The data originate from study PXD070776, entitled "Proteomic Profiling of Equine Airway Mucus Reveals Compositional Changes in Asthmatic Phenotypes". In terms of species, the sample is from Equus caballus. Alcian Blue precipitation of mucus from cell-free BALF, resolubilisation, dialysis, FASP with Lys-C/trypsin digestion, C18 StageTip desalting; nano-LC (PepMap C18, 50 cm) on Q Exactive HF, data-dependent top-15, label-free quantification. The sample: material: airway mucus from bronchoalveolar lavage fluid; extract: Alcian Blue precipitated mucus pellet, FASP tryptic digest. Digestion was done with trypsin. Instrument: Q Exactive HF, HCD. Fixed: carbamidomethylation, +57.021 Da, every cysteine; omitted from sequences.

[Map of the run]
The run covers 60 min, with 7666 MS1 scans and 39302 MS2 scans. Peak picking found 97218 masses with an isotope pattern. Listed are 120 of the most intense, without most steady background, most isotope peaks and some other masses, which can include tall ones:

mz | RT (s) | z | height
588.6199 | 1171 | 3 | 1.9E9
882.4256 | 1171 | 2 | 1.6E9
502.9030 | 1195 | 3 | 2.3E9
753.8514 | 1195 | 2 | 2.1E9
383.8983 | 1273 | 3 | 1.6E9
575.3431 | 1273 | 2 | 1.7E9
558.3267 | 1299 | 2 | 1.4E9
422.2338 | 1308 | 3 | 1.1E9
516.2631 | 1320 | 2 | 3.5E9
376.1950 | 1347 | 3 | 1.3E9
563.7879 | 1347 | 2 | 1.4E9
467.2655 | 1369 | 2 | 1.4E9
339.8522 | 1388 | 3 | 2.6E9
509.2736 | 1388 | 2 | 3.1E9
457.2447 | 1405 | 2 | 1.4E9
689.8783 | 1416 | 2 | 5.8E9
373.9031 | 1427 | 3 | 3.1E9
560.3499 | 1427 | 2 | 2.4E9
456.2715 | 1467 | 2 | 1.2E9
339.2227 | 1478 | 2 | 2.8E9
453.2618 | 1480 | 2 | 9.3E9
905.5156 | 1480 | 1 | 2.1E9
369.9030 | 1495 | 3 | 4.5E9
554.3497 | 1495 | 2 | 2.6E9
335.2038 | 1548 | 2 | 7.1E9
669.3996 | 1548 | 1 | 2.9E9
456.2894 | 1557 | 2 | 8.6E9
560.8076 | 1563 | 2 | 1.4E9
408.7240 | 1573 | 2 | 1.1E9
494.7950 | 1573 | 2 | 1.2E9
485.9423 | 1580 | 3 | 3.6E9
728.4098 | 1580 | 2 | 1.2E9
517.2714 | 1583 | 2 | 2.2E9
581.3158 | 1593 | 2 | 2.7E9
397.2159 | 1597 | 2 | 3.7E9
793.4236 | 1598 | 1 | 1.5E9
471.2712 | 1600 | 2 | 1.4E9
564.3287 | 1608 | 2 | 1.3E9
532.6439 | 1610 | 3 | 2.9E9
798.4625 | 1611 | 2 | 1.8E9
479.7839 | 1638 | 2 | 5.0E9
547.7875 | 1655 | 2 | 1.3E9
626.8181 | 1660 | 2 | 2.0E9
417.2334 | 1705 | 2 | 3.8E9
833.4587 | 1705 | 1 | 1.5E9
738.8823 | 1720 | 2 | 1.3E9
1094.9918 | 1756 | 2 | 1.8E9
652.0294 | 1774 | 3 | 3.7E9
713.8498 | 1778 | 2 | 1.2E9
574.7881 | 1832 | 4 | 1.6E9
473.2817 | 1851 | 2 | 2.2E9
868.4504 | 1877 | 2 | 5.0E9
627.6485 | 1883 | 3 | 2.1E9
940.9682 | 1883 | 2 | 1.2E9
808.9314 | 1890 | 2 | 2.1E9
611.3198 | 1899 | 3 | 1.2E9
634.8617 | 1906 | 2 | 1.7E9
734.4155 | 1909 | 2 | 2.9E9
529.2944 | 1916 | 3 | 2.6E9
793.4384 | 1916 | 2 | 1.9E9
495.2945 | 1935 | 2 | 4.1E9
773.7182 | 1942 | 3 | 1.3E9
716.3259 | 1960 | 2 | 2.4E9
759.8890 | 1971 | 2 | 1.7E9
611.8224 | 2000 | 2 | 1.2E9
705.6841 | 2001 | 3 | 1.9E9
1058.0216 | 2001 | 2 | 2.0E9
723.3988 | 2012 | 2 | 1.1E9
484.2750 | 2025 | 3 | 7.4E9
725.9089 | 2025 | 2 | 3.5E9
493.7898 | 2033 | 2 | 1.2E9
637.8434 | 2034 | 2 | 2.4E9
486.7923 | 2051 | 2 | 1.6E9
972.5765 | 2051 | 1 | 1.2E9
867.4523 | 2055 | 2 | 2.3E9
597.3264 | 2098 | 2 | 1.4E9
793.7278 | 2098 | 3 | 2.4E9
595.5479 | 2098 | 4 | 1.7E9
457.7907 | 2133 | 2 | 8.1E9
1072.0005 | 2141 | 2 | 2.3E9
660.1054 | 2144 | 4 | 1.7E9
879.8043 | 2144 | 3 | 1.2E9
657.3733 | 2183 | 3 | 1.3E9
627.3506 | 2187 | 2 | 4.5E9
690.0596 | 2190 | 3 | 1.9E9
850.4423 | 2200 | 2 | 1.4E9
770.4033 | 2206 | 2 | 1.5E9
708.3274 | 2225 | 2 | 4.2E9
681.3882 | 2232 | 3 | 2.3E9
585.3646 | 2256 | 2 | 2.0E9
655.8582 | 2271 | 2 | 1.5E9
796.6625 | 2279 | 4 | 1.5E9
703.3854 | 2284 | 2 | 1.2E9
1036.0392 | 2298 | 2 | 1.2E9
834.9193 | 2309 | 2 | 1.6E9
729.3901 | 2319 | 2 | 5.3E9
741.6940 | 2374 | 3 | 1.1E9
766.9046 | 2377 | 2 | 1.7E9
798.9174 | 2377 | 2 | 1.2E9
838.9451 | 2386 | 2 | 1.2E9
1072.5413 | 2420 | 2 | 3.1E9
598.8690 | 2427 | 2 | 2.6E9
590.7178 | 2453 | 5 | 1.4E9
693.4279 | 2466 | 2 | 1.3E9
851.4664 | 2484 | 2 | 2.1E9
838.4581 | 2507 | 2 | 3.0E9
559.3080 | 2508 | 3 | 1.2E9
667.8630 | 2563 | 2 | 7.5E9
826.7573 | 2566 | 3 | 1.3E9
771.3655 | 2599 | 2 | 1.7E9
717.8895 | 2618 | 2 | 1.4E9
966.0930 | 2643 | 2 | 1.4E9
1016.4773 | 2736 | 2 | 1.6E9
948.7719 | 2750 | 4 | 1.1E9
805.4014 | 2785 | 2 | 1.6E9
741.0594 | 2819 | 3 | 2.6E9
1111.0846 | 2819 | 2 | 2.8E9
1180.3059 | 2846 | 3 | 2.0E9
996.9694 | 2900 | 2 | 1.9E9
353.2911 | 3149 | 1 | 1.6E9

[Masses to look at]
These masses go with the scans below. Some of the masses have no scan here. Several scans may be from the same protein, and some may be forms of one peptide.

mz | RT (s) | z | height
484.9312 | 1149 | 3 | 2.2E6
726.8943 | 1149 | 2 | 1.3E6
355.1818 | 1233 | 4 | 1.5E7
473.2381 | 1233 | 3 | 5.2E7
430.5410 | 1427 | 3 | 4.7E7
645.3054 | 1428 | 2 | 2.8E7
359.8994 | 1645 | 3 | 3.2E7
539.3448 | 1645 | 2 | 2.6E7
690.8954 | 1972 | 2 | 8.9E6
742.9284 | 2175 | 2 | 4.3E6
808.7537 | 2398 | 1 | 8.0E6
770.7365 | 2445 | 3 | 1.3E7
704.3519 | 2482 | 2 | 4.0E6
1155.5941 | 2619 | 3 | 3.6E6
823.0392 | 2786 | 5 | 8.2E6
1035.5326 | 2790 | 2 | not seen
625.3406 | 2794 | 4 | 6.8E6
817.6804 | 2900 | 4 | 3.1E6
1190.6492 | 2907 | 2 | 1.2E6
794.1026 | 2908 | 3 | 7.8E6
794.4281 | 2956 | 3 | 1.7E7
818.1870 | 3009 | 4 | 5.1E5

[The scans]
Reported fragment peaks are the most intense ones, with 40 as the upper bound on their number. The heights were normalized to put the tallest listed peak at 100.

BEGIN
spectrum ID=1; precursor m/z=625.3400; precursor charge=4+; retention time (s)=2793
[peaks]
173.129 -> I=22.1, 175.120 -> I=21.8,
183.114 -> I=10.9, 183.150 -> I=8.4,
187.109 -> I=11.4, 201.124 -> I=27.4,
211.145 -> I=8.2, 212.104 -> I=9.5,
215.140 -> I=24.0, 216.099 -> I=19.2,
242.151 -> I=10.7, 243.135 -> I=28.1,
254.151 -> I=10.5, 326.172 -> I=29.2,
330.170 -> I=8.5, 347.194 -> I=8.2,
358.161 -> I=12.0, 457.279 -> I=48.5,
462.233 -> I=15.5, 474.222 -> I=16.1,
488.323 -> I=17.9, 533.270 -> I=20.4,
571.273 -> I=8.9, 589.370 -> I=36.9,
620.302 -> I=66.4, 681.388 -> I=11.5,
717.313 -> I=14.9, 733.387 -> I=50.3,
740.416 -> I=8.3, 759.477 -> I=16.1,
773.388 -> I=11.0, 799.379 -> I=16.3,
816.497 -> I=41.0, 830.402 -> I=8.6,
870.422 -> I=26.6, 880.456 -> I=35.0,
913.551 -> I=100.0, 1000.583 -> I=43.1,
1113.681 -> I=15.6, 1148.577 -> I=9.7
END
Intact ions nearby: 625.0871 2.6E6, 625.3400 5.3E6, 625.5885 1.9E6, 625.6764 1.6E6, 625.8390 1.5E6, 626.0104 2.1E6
Best hit: VTASDPLDALGSEGALSPGGLTSLLR isolated at M+1
Confidence: 99%
Competing matches: none in contention
Source protein: C4a anaphylatoxin (LOC100059239, A0A9L0R7H5)
Ion assignments: y1 +R at 175.120, y4 +SLL at 488.323, y5 +T at 589.370, y7 +GL at 759.477, y8 +G at 816.497, y9 +P at 913.551, y9^2+ at 457.279, y10 +S at 1000.583, b2 +VT at 201.124, b5 +ASD at 474.222, b6 +P at 571.273, b9 +LDA at 870.422, b2-H2O at 183.114, b3-H2O at 254.151, a2 at 173.129, PL-CO internal at 183.150, PL internal at 211.145, PGG internal at 212.104, LT internal at 215.140, ALG internal at 242.151, DPL internal at 326.172

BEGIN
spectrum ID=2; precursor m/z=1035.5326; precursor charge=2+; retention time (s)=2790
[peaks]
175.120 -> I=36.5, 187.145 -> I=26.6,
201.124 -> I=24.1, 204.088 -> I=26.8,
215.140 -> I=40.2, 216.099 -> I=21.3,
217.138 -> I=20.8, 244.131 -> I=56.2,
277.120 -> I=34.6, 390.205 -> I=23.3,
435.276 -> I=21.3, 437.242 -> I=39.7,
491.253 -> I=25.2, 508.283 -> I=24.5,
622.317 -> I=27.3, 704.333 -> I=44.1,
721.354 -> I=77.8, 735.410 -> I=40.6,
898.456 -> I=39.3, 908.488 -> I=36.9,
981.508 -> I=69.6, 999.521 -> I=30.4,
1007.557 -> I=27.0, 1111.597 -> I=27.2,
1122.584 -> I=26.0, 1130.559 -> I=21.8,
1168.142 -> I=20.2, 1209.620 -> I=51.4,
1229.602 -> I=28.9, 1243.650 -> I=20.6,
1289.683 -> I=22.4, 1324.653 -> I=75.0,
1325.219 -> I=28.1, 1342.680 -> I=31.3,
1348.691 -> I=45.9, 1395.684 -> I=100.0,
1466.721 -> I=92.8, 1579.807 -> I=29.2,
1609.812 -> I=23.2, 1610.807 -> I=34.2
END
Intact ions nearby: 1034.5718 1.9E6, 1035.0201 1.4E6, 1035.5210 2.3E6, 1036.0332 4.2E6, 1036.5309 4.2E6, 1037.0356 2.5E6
Best hit: TLFELAADSDVSTAVDLFR
Confidence: 99%
Competing matches: none in contention
Source protein: Transforming growth factor-beta-induced protein ig-h3 (TGFBI, F6UMQ4)
Ion assignments: y1 +R at 175.120, y3 +LF at 435.276, y8 at 908.488, y9 +V at 1007.557, y10 +D at 1122.584, y11 +S at 1209.620, y12 +D at 1324.653, y13 +A at 1395.684, y14 +A at 1466.721, y15 +L at 1579.807, b2 +TL at 215.140, b4 +FE at 491.253, a2 at 187.145, LFE internal at 390.205

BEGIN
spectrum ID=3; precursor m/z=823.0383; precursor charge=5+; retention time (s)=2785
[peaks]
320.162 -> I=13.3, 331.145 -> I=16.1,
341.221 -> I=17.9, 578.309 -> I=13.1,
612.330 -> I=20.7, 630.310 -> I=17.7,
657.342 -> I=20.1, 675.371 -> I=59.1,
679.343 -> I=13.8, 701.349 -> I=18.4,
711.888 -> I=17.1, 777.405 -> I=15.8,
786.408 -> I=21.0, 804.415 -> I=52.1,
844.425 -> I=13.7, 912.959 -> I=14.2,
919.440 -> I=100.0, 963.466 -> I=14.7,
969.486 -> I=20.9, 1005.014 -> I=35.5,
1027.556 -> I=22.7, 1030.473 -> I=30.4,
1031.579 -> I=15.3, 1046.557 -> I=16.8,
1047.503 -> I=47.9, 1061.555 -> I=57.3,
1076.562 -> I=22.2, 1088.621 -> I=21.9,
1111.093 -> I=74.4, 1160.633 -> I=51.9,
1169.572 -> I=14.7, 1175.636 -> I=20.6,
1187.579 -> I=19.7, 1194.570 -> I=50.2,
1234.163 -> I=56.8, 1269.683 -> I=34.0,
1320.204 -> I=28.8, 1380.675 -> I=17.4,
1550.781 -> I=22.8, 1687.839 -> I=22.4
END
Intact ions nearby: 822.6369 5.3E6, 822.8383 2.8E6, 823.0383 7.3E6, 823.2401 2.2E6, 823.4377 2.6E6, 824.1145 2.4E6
Best hit: AMQGGLVGKDETVALTAFVVIALHHGLSVFQDEGTQELK isolated at M+2
Confidence: 99%
Competing matches: none in contention
Source protein: C4a anaphylatoxin (LOC100059239, A0A9L0R7H5)
Ion assignments: y6 at 675.371, y7 +E at 804.415, y8 +D at 919.440, y9 +Q at 1047.503, y10 +F at 1194.570, y12 +SV at 1380.675, y14 +GL at 1550.781, y15 +H at 1687.839, y15^2+ at 844.425, y16^2+ +H at 912.959, y17^2+ +L at 969.486, y18^2+ +A at 1005.014, y19^2+ +I at 1061.555, y20^2+ +V at 1111.093, y21^2+ +V at 1160.633, y22^2+ +F at 1234.163, y23^2+ +A at 1269.683, y24^2+ +T at 1320.204, b3 +AMQ at 331.145, b7 at 657.342, b12 at 1187.579, b14^2+ +VA at 679.343, b16^2+ +LT at 786.408, y9-NH3 at 1030.473, b12-H2O at 1169.572, b16-H2O^2+ at 777.405, TAF internal at 320.162

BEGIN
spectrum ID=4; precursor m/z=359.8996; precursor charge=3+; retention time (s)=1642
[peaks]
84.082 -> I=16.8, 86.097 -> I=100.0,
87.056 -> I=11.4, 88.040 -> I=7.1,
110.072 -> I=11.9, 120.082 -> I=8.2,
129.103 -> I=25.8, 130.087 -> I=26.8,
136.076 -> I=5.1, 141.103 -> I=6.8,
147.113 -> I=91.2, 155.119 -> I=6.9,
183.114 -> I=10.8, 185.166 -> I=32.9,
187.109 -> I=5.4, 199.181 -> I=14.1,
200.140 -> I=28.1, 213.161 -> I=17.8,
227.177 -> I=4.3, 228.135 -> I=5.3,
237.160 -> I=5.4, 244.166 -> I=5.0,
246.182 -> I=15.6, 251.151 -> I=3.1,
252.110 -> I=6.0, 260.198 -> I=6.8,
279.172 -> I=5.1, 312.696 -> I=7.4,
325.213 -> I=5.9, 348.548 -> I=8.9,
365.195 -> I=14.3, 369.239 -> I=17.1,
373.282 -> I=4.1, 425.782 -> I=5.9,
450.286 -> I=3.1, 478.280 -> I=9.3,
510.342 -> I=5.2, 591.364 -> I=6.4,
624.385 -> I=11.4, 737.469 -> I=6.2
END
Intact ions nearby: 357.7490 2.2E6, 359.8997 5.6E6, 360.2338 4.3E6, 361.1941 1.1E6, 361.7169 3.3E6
Best hit: NLLLNHIIK
Confidence: 99%
Competing matches: none in contention
Source protein: Transforming growth factor-beta-induced protein ig-h3 (TGFBI, F6UMQ4)
Ion assignments: y1 +K at 147.113, y2 +I at 260.198, y3 +I at 373.282, y4 +H at 510.342, y5 +N at 624.385, y5^2+ at 312.696, y6 +L at 737.469, y6^2+ at 369.239, y7^2+ +L at 425.782, b2 +NL at 228.135, y1-H2O at 129.103, y1-NH3 at 130.087, a1 at 87.056, a2 at 200.140, LL-CO internal at 199.181, LL internal at 227.177, HI internal at 251.151, NH internal at 252.110, LNH internal at 365.195, LLNH internal at 478.280, Imm-K-NH3 at 84.082, Imm-L/I at 86.097, Imm-H at 110.072

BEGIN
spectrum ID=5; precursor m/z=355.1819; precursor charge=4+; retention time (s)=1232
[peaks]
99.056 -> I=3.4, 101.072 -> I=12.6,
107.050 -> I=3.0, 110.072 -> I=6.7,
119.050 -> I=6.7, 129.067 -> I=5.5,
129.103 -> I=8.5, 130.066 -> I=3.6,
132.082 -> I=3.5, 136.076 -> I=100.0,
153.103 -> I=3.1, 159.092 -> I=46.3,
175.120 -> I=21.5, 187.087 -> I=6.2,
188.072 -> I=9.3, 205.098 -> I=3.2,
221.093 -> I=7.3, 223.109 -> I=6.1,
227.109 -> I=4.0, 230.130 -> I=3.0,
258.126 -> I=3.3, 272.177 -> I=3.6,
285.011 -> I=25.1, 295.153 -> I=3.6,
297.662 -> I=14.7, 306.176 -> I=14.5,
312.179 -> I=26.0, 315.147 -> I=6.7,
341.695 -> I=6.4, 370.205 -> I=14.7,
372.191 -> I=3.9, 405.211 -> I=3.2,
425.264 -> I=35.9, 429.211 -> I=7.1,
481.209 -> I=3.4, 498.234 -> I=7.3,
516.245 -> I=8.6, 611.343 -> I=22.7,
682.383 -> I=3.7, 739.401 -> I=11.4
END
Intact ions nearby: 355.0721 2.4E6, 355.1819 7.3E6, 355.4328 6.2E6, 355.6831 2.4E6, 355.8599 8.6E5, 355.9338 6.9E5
Best hit: KQDGSYGAWLHR
Confidence: 99%
Competing matches: none in contention
Source protein: C4a anaphylatoxin (LOC100059239, A0A9L0R7H5)
Ion assignments: y1 +R at 175.120, y2 +H at 312.179, y3 +L at 425.264, y4 +W at 611.343, y4^2+ at 306.176, y5 +A at 682.383, y5^2+ at 341.695, y6 +G at 739.401, y6^2+ at 370.205, b3 +KQD at 372.191, b4 +G at 429.211, b5 +S at 516.245, y2-NH3 at 295.153, y4-NH3^2+ at 297.662, b5-H2O at 498.234, GA internal at 129.067, YG internal at 221.093, AW-CO internal at 230.130, AW internal at 258.126, GAW internal at 315.147, Imm-Q at 101.072, Imm-H at 110.072, Imm-Y at 136.076, Imm-W at 159.092

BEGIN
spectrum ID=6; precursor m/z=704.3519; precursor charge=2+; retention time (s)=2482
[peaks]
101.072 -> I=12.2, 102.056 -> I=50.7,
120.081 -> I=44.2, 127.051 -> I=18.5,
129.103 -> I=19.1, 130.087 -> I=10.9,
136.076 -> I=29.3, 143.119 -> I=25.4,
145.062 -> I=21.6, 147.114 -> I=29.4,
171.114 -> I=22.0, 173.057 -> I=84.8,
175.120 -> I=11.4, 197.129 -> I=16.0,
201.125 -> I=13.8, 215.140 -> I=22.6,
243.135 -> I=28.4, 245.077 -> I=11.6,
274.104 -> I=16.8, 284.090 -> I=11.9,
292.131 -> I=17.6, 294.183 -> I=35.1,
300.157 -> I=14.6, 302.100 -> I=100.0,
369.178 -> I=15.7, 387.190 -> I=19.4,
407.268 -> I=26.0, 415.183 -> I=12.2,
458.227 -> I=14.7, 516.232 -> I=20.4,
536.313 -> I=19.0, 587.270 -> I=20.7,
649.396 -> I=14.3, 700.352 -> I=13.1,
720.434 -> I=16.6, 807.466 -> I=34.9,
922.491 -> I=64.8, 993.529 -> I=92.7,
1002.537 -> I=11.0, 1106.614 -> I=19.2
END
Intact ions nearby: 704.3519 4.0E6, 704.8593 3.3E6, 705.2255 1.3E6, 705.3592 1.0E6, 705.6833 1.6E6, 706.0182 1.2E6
Best hit: GDELADSALEIFK
Confidence: 90%
Competing matches: none in contention
Source protein: Transforming growth factor-beta-induced protein ig-h3 (TGFBI, F6UMQ4)
Ion assignments: y1 +K at 147.114, y2 +F at 294.183, y3 +I at 407.268, y4 +E at 536.313, y5 +L at 649.396, y6 +A at 720.434, y7 +S at 807.466, y8 +D at 922.491, y9 +A at 993.529, y10 +L at 1106.614, b2 +GD at 173.057, b3 +E at 302.100, b4 +L at 415.183, y1-H2O at 129.103, y1-NH3 at 130.087, b3-H2O at 284.090, a2 at 145.062, a3 at 274.104, a4 at 387.190, EL-CO internal at 215.140, EL internal at 243.135, DE internal at 245.077, LAD internal at 300.157, Imm-E at 102.056, Imm-F at 120.081

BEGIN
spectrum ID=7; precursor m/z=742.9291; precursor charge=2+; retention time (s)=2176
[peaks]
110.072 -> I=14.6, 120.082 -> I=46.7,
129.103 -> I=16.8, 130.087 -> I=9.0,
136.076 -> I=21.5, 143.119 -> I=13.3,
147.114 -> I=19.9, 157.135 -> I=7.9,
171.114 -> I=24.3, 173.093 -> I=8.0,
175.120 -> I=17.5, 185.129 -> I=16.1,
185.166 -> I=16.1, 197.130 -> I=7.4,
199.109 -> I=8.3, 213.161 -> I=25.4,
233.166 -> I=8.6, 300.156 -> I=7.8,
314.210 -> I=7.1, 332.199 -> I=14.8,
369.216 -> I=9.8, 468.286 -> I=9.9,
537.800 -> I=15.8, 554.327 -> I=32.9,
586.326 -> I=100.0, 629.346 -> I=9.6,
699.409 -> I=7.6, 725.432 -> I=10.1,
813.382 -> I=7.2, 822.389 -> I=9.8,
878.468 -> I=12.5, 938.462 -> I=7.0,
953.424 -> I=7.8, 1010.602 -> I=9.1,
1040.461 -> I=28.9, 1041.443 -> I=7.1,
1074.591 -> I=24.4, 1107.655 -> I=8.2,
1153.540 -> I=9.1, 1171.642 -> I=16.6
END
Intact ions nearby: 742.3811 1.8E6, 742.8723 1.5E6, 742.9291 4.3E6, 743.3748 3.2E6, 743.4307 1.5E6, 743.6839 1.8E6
Best hit: VLTPPVGTVM(+15.99)DVLK
Confidence: 90%
Competing matches: none in contention
Source protein: Transforming growth factor-beta-induced protein ig-h3 (TGFBI, F6UMQ4)
Ion assignments: y1 +K at 147.114, y8 at 878.468, y10 +PV at 1074.591, y10^2+ at 537.800, y11 +P at 1171.642, y11^2+ at 586.326, b2 +VL at 213.161, b3 +T at 314.210, y1-H2O at 129.103, y1-NH3 at 130.087, y11-CH4SO^2+ at 554.327, a2 at 185.166

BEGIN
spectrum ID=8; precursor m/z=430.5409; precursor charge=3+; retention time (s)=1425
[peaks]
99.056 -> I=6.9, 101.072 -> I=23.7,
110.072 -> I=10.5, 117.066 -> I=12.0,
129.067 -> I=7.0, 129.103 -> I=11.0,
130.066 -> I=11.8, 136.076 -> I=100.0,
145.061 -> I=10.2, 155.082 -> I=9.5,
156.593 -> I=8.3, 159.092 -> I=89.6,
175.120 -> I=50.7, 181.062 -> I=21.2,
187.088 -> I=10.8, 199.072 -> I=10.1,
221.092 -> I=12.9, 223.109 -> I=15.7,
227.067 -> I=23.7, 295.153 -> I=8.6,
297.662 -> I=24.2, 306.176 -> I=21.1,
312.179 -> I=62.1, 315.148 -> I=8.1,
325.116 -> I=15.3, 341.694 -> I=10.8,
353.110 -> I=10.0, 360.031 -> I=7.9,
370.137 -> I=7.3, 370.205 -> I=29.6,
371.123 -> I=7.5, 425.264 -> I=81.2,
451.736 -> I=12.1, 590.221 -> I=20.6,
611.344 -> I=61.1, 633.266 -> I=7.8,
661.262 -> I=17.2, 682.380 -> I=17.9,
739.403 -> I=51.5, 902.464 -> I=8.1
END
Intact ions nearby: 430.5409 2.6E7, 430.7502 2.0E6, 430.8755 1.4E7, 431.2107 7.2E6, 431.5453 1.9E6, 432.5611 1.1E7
Relative to scan 5, the neutral mass is about 128.10 Da lighter. Shared peaks include that scan's y2, y3, y4, y4^2+, y5, y5^2+, y6 and y6^2+.
Best hit: QDGSYGAWLHR
Confidence: 99%
Competing matches: none in contention
Source protein: C4a anaphylatoxin (LOC100059239, A0A9L0R7H5)
Ion assignments: y1 +R at 175.120, y2 +H at 312.179, y2^2+ at 156.593, y3 +L at 425.264, y4 +W at 611.344, y4^2+ at 306.176, y5 +A at 682.380, y5^2+ at 341.694, y6 +G at 739.403, y6^2+ at 370.205, y7 +Y at 902.464, y7^2+ at 451.736, y2-NH3 at 295.153, y4-NH3^2+ at 297.662, b2-NH3 at 227.067, b4-H2O at 370.137, b4-NH3 at 371.123, b6-H2O at 590.221, b7-H2O at 661.262, a1 at 101.072, GS-CO internal at 117.066, GA internal at 129.067, GS internal at 145.061, YG internal at 221.092, GAW internal at 315.148, Imm-H at 110.072, Imm-Y at 136.076, Imm-W at 159.092

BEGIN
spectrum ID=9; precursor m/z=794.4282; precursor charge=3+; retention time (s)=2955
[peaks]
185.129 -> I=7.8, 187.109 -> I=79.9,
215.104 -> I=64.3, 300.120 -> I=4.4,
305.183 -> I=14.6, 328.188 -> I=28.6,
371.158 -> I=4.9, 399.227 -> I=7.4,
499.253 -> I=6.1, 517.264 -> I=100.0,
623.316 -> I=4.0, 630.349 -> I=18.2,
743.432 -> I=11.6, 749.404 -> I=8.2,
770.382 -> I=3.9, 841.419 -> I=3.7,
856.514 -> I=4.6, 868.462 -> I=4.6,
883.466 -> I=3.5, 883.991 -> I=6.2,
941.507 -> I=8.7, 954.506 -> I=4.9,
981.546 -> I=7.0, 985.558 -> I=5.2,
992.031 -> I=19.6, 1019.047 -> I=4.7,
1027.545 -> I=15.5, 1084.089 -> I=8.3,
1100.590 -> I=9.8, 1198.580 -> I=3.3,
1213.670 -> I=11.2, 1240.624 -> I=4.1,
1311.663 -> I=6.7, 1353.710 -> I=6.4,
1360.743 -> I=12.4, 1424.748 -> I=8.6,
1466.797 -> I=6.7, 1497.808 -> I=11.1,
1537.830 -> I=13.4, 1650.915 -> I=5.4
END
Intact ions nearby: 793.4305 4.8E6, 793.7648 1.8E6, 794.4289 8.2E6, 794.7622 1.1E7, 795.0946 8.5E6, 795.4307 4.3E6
Best hit: DVLATN(+0.98)GVIHFIDELLIPDSAK
Confidence: 98%
Competing matches: none in contention
Source protein: Transforming growth factor-beta-induced protein ig-h3 (TGFBI, F6UMQ4)
Ion assignments: y3 +SAK at 305.183, y5 +PD at 517.264, y6 +I at 630.349, y7 +L at 743.432, y8 +L at 856.514, y9 +E at 985.558, y10 +D at 1100.590, y11 +I at 1213.670, y12 +F at 1360.743, y13 +H at 1497.808, y13^2+ at 749.404, y16^2+ +GVI at 883.991, y17^2+ +N(+0.98) at 941.507, y18^2+ +T at 992.031, y19^2+ +A at 1027.545, y20^2+ +L at 1084.089, b2 +DV at 215.104, b3 +L at 328.188, b4 +A at 399.227, b18^2+ at 981.546, y5-H2O at 499.253, a2 at 187.109, LA internal at 185.129, PDS internal at 300.120, PDSA internal at 371.158

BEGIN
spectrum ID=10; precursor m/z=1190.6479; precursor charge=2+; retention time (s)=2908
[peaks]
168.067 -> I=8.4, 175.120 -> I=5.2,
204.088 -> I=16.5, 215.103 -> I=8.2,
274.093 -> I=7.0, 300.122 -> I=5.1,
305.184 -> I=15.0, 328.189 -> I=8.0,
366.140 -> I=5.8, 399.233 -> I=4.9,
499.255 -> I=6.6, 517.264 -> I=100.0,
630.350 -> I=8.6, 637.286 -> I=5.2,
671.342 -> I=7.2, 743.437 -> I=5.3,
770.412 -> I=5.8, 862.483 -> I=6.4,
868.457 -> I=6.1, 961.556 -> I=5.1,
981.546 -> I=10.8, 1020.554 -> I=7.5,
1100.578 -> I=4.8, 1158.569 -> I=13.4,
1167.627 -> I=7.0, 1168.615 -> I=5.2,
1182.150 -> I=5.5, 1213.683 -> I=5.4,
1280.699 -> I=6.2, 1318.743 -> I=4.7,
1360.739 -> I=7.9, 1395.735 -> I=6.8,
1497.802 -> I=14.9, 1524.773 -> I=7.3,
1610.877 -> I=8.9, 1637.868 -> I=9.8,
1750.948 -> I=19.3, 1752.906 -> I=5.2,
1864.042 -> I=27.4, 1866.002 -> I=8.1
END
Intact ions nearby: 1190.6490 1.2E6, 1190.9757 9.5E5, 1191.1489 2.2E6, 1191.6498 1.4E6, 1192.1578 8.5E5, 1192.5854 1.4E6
Against scan 9, this peptide measures about 0.98 Da lighter. Shared peaks include scan 9's y3, y5, y6, y7, y10, y11, y12 and y13.
Best hit: DVLATNGVIHFIDELLIPDSAK
Confidence: 99%
Competing matches: none in contention
Source protein: Transforming growth factor-beta-induced protein ig-h3 (TGFBI, F6UMQ4)
Ion assignments: y3 +SAK at 305.184, y5 +PD at 517.264, y6 +I at 630.350, y7 +L at 743.437, y10 +DEL at 1100.578, y11 +I at 1213.683, y12 +F at 1360.739, y13 +H at 1497.802, y14 +I at 1610.877, b2 +DV at 215.103, b3 +L at 328.189, b4 +A at 399.233, b7 +TNG at 671.342, b8 +V at 770.412, b10 +IH at 1020.554, b11 +F at 1167.627, b12 +I at 1280.699, b13 +D at 1395.735, b14 +E at 1524.773, b15 +L at 1637.868, b16 +L at 1750.948, b17 +I at 1864.042, y5-H2O at 499.255, parent-NH3^2+ at 1182.150, PDS internal at 300.122

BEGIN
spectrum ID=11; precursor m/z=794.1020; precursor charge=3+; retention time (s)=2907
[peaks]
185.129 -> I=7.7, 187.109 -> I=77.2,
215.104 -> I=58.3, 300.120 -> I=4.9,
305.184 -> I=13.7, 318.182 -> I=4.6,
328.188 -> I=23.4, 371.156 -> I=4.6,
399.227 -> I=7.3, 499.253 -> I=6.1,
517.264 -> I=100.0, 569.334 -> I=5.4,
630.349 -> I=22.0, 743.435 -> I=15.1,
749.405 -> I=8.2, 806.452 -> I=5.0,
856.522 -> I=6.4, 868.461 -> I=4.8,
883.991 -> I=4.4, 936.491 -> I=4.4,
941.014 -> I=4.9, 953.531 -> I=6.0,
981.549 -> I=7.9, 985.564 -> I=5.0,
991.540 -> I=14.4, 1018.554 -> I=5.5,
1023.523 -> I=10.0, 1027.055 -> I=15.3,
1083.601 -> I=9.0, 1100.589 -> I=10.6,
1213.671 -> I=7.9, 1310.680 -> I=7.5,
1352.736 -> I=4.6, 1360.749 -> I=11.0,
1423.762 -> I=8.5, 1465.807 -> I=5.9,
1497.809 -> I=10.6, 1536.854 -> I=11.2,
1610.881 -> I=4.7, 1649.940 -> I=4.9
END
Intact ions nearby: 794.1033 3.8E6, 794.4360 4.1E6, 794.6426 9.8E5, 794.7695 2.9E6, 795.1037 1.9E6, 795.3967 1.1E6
The same neutral mass as scan 10, at another charge and at about the same time. The peaks in common include scan 10's y5, y6, y7, y10, y11, y12, y13 and y14.
Best hit: DVLATNGVIHFIDELLIPDSAK
Confidence: 99%
Competing matches: none in contention
Source protein: Transforming growth factor-beta-induced protein ig-h3 (TGFBI, F6UMQ4)
Ion assignments: y3 +SAK at 305.184, y5 +PD at 517.264, y6 +I at 630.349, y7 +L at 743.435, y8 +L at 856.522, y9 +E at 985.564, y10 +D at 1100.589, y11 +I at 1213.671, y12 +F at 1360.749, y13 +H at 1497.809, y13^2+ at 749.405, y14 +I at 1610.881, y16^2+ +GV at 883.991, y17^2+ +N at 941.014, y18^2+ +T at 991.540, y19^2+ +A at 1027.055, y20^2+ +L at 1083.601, b2 +DV at 215.104, b3 +L at 328.188, b4 +A at 399.227, y5-H2O at 499.253, y19-NH3^2+ at 1018.554, a2 at 187.109, LA internal at 185.129, PDS internal at 300.120, PDSA internal at 371.156

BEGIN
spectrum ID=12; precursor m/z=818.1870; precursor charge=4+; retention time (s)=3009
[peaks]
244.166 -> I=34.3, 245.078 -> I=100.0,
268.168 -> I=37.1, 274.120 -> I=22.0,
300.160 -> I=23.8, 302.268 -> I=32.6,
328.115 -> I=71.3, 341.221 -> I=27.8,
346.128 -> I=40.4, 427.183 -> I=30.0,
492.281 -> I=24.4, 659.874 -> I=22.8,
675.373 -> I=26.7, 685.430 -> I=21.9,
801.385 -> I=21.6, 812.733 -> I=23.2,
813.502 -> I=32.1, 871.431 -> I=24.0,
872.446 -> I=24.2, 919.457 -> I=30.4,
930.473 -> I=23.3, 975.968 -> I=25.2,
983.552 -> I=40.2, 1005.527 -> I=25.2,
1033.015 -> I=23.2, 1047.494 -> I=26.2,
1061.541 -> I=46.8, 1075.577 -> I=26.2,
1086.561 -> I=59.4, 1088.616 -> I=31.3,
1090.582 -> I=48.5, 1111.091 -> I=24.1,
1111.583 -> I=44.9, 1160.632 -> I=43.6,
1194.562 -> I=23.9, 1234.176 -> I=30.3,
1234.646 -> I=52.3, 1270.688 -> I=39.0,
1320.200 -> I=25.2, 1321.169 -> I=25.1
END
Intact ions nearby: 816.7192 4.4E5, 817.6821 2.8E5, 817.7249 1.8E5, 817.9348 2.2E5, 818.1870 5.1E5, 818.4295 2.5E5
Best hit: DETVALTAFVVIALHHGLSVFQDEGTQELK isolated at M+2
Confidence: 90%
Competing matches: none in contention
Source protein: C4a anaphylatoxin (LOC100059239, A0A9L0R7H5)
Ion assignments: y6 at 675.373, y9 +QDE at 1047.494, y10 +F at 1194.562, y19^2+ at 1061.541, y21^2+ +VV at 1160.632, y22^2+ +F at 1234.176, y24^2+ +TA at 1320.200, b2 +DE at 245.078, b3 +T at 346.128, b8 at 801.385, b21^2+ at 1111.091, b3-H2O at 328.115, b4-H2O at 427.183, b9-H2O at 930.473

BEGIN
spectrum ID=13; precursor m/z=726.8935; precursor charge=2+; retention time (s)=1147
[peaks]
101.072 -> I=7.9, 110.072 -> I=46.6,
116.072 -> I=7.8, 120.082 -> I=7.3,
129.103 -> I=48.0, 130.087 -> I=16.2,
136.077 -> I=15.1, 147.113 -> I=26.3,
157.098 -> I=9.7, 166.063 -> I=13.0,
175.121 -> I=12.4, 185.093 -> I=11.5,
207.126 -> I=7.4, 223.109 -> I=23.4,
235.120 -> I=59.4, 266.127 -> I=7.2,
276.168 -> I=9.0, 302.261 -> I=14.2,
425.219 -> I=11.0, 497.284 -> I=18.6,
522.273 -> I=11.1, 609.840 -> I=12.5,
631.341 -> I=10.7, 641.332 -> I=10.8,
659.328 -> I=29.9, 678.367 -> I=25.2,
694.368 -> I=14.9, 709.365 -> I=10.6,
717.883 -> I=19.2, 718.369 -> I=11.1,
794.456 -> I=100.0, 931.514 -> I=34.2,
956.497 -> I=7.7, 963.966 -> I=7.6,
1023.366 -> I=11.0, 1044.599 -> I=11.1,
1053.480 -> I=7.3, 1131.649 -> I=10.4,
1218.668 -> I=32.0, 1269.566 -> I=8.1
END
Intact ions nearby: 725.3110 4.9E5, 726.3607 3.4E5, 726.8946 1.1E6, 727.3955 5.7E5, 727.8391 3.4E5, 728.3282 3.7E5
Best hit: PHSSLHPSIPQPR
Confidence: 99%
Competing matches: none in contention
Source protein: Stimulator of interferon genes protein (STING1, F7AI13)
Ion assignments: y1 +R at 175.121, y4 +PQP at 497.284, y7 +PSI at 794.456, y8 +H at 931.514, y9 +L at 1044.599, y10 +S at 1131.649, y11 +S at 1218.668, y11^2+ at 609.840, y12^2+ +H at 678.367, b2 +PH at 235.120, b5 +SSL at 522.273, b6 +H at 659.328, b9 +PSI at 956.497, b6-H2O at 641.332, a2 at 207.126, parent-H2O^2+ at 717.883, parent-NH3^2+ at 718.369, PS-CO internal at 157.098, PS internal at 185.093, HSSL internal at 425.219, Imm-Q at 101.072, Imm-H at 110.072

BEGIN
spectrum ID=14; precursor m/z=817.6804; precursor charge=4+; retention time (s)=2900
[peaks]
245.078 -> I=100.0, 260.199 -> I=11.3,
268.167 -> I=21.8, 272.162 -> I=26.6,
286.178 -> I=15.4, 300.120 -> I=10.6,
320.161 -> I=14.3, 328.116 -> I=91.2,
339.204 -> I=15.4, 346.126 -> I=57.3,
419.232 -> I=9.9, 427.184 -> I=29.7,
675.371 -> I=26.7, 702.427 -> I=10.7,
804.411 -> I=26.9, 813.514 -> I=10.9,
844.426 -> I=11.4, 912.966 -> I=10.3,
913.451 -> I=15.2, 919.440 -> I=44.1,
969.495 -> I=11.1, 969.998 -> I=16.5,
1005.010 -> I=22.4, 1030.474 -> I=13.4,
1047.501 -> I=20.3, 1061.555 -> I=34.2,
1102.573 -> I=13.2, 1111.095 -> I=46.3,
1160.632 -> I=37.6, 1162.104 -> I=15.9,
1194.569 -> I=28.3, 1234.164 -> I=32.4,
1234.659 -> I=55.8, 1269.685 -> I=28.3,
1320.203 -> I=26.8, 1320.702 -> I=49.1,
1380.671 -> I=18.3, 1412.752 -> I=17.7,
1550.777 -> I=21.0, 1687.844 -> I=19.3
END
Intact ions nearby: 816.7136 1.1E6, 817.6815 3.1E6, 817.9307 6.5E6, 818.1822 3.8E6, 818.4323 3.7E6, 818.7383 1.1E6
Best hit: DETVALTAFVVIALHHGLSVFQDEGTQELK
Confidence: 99%
Competing matches: none in contention
Source protein: C4a anaphylatoxin (LOC100059239, A0A9L0R7H5)
Ion assignments: y2 +LK at 260.199, y6 at 675.371, y7 +E at 804.411, y8 +D at 919.440, y9 +Q at 1047.501, y10 +F at 1194.569, y12 +SV at 1380.671, y14 +GL at 1550.777, y15 +H at 1687.844, y15^2+ at 844.426, y17^2+ +LH at 969.495, y18^2+ +A at 1005.010, y19^2+ +I at 1061.555, y21^2+ +VV at 1160.632, y22^2+ +F at 1234.164, y23^2+ +A at 1269.685, y24^2+ +T at 1320.203, b2 +DE at 245.078, b3 +T at 346.126, y9-NH3 at 1030.474, y20-NH3^2+ at 1102.573, b3-H2O at 328.116, b4-H2O at 427.184, ALT-H2O internal at 268.167, TVA internal at 272.162, ALT internal at 286.178, TAF internal at 320.161, TAFV internal at 419.232, y17^2+ isotope at 969.998, y22^2+ isotope at 1234.659, y24^2+ isotope at 1320.702

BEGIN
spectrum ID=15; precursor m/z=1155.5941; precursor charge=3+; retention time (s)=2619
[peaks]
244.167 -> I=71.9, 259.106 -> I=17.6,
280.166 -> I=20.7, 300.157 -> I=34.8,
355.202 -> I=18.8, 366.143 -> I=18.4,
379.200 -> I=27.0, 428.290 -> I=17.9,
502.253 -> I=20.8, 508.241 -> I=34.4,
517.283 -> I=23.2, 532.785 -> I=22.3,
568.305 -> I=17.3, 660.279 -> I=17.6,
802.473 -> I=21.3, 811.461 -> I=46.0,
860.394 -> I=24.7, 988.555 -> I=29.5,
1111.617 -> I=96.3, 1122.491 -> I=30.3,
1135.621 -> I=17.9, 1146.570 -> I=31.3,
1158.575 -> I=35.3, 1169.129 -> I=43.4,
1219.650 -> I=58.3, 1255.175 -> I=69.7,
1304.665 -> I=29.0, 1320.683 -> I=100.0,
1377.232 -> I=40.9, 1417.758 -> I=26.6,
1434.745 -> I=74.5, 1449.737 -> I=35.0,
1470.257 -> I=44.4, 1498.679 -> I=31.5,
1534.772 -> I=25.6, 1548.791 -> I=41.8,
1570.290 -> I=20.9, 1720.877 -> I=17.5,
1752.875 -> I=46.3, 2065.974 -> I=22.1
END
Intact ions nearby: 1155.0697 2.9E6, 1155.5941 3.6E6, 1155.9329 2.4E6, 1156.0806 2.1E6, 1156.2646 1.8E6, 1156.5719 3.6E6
Best hit: EPVAEADIMATN(+0.98)GVVYAINTVLQPPANRPQER
Confidence: 90%
Competing matches: none in contention
Source protein: Transforming growth factor-beta-induced protein ig-h3 (TGFBI, F6UMQ4)
Ion assignments: y9^2+ at 532.785, y20^2+ at 1111.617, y21^2+ +N(+0.98) at 1169.129, y22^2+ +T at 1219.650, y23^2+ +A at 1255.175, y24^2+ +M at 1320.683, y25^2+ +I at 1377.232, y26^2+ +D at 1434.745, y27^2+ +A at 1470.257, y28^2+ +E at 1534.772, y29^2+ +A at 1570.290, b4-H2O at 379.200, b5-H2O at 508.241, VAE internal at 300.157

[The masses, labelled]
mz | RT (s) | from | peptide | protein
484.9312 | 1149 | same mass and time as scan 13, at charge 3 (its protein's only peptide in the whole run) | PHSSLHPSIPQPR | STING1 (rests on one peptide)
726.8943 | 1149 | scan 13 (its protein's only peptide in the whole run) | PHSSLHPSIPQPR | STING1 (rests on one peptide)
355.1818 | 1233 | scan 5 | KQDGSYGAWLHR | C4a anaphylatoxin (A0A9L0R7H5)
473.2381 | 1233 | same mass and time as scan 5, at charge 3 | KQDGSYGAWLHR | C4a anaphylatoxin (A0A9L0R7H5)
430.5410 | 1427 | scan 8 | QDGSYGAWLHR | C4a anaphylatoxin (A0A9L0R7H5)
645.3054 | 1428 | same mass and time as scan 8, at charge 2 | QDGSYGAWLHR | C4a anaphylatoxin (A0A9L0R7H5)
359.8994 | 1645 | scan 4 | NLLLNHIIK | TGFBI
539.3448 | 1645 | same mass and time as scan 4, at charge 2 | NLLLNHIIK | TGFBI
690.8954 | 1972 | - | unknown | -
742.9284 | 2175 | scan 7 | VLTPPVGTVM(+15.99)DVLK | TGFBI
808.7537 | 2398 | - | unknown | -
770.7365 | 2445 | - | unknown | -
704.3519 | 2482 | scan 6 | GDELADSALEIFK | TGFBI
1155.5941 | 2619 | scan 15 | EPVAEADIMATN(+0.98)GVVYAINTVLQPPANRPQER | TGFBI
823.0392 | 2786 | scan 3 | AMQGGLVGKDETVALTAFVVIALHHGLSVFQDEGTQELK isolated at M+2 | C4a anaphylatoxin (A0A9L0R7H5)
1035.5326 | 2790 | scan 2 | TLFELAADSDVSTAVDLFR | TGFBI
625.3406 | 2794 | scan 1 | VTASDPLDALGSEGALSPGGLTSLLR isolated at M+1 | C4a anaphylatoxin (A0A9L0R7H5)
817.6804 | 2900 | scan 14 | DETVALTAFVVIALHHGLSVFQDEGTQELK | C4a anaphylatoxin (A0A9L0R7H5)
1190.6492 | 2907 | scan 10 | DVLATNGVIHFIDELLIPDSAK | TGFBI
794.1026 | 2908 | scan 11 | DVLATNGVIHFIDELLIPDSAK | TGFBI
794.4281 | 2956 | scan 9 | DVLATN(+0.98)GVIHFIDELLIPDSAK | TGFBI
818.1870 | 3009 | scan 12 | DETVALTAFVVIALHHGLSVFQDEGTQELK isolated at M+2 | C4a anaphylatoxin (A0A9L0R7H5)

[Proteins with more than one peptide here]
- Scans 1, 3, 5, 8, 12 and 14: 5 peptides of C4a anaphylatoxin (LOC100059239, A0A9L0R7H5). These scans cover residues 980-1005, 1061-1072 and 1127-1165 of its 1744 residues.
- Scans 2, 4, 6, 7, 9, 10, 11 and 15: 6 peptides of Transforming growth factor-beta-induced protein ig-h3 (TGFBI, F6UMQ4). These scans cover residues 356-396, 433-441, 497-510 and 611-655 of its 734 residues.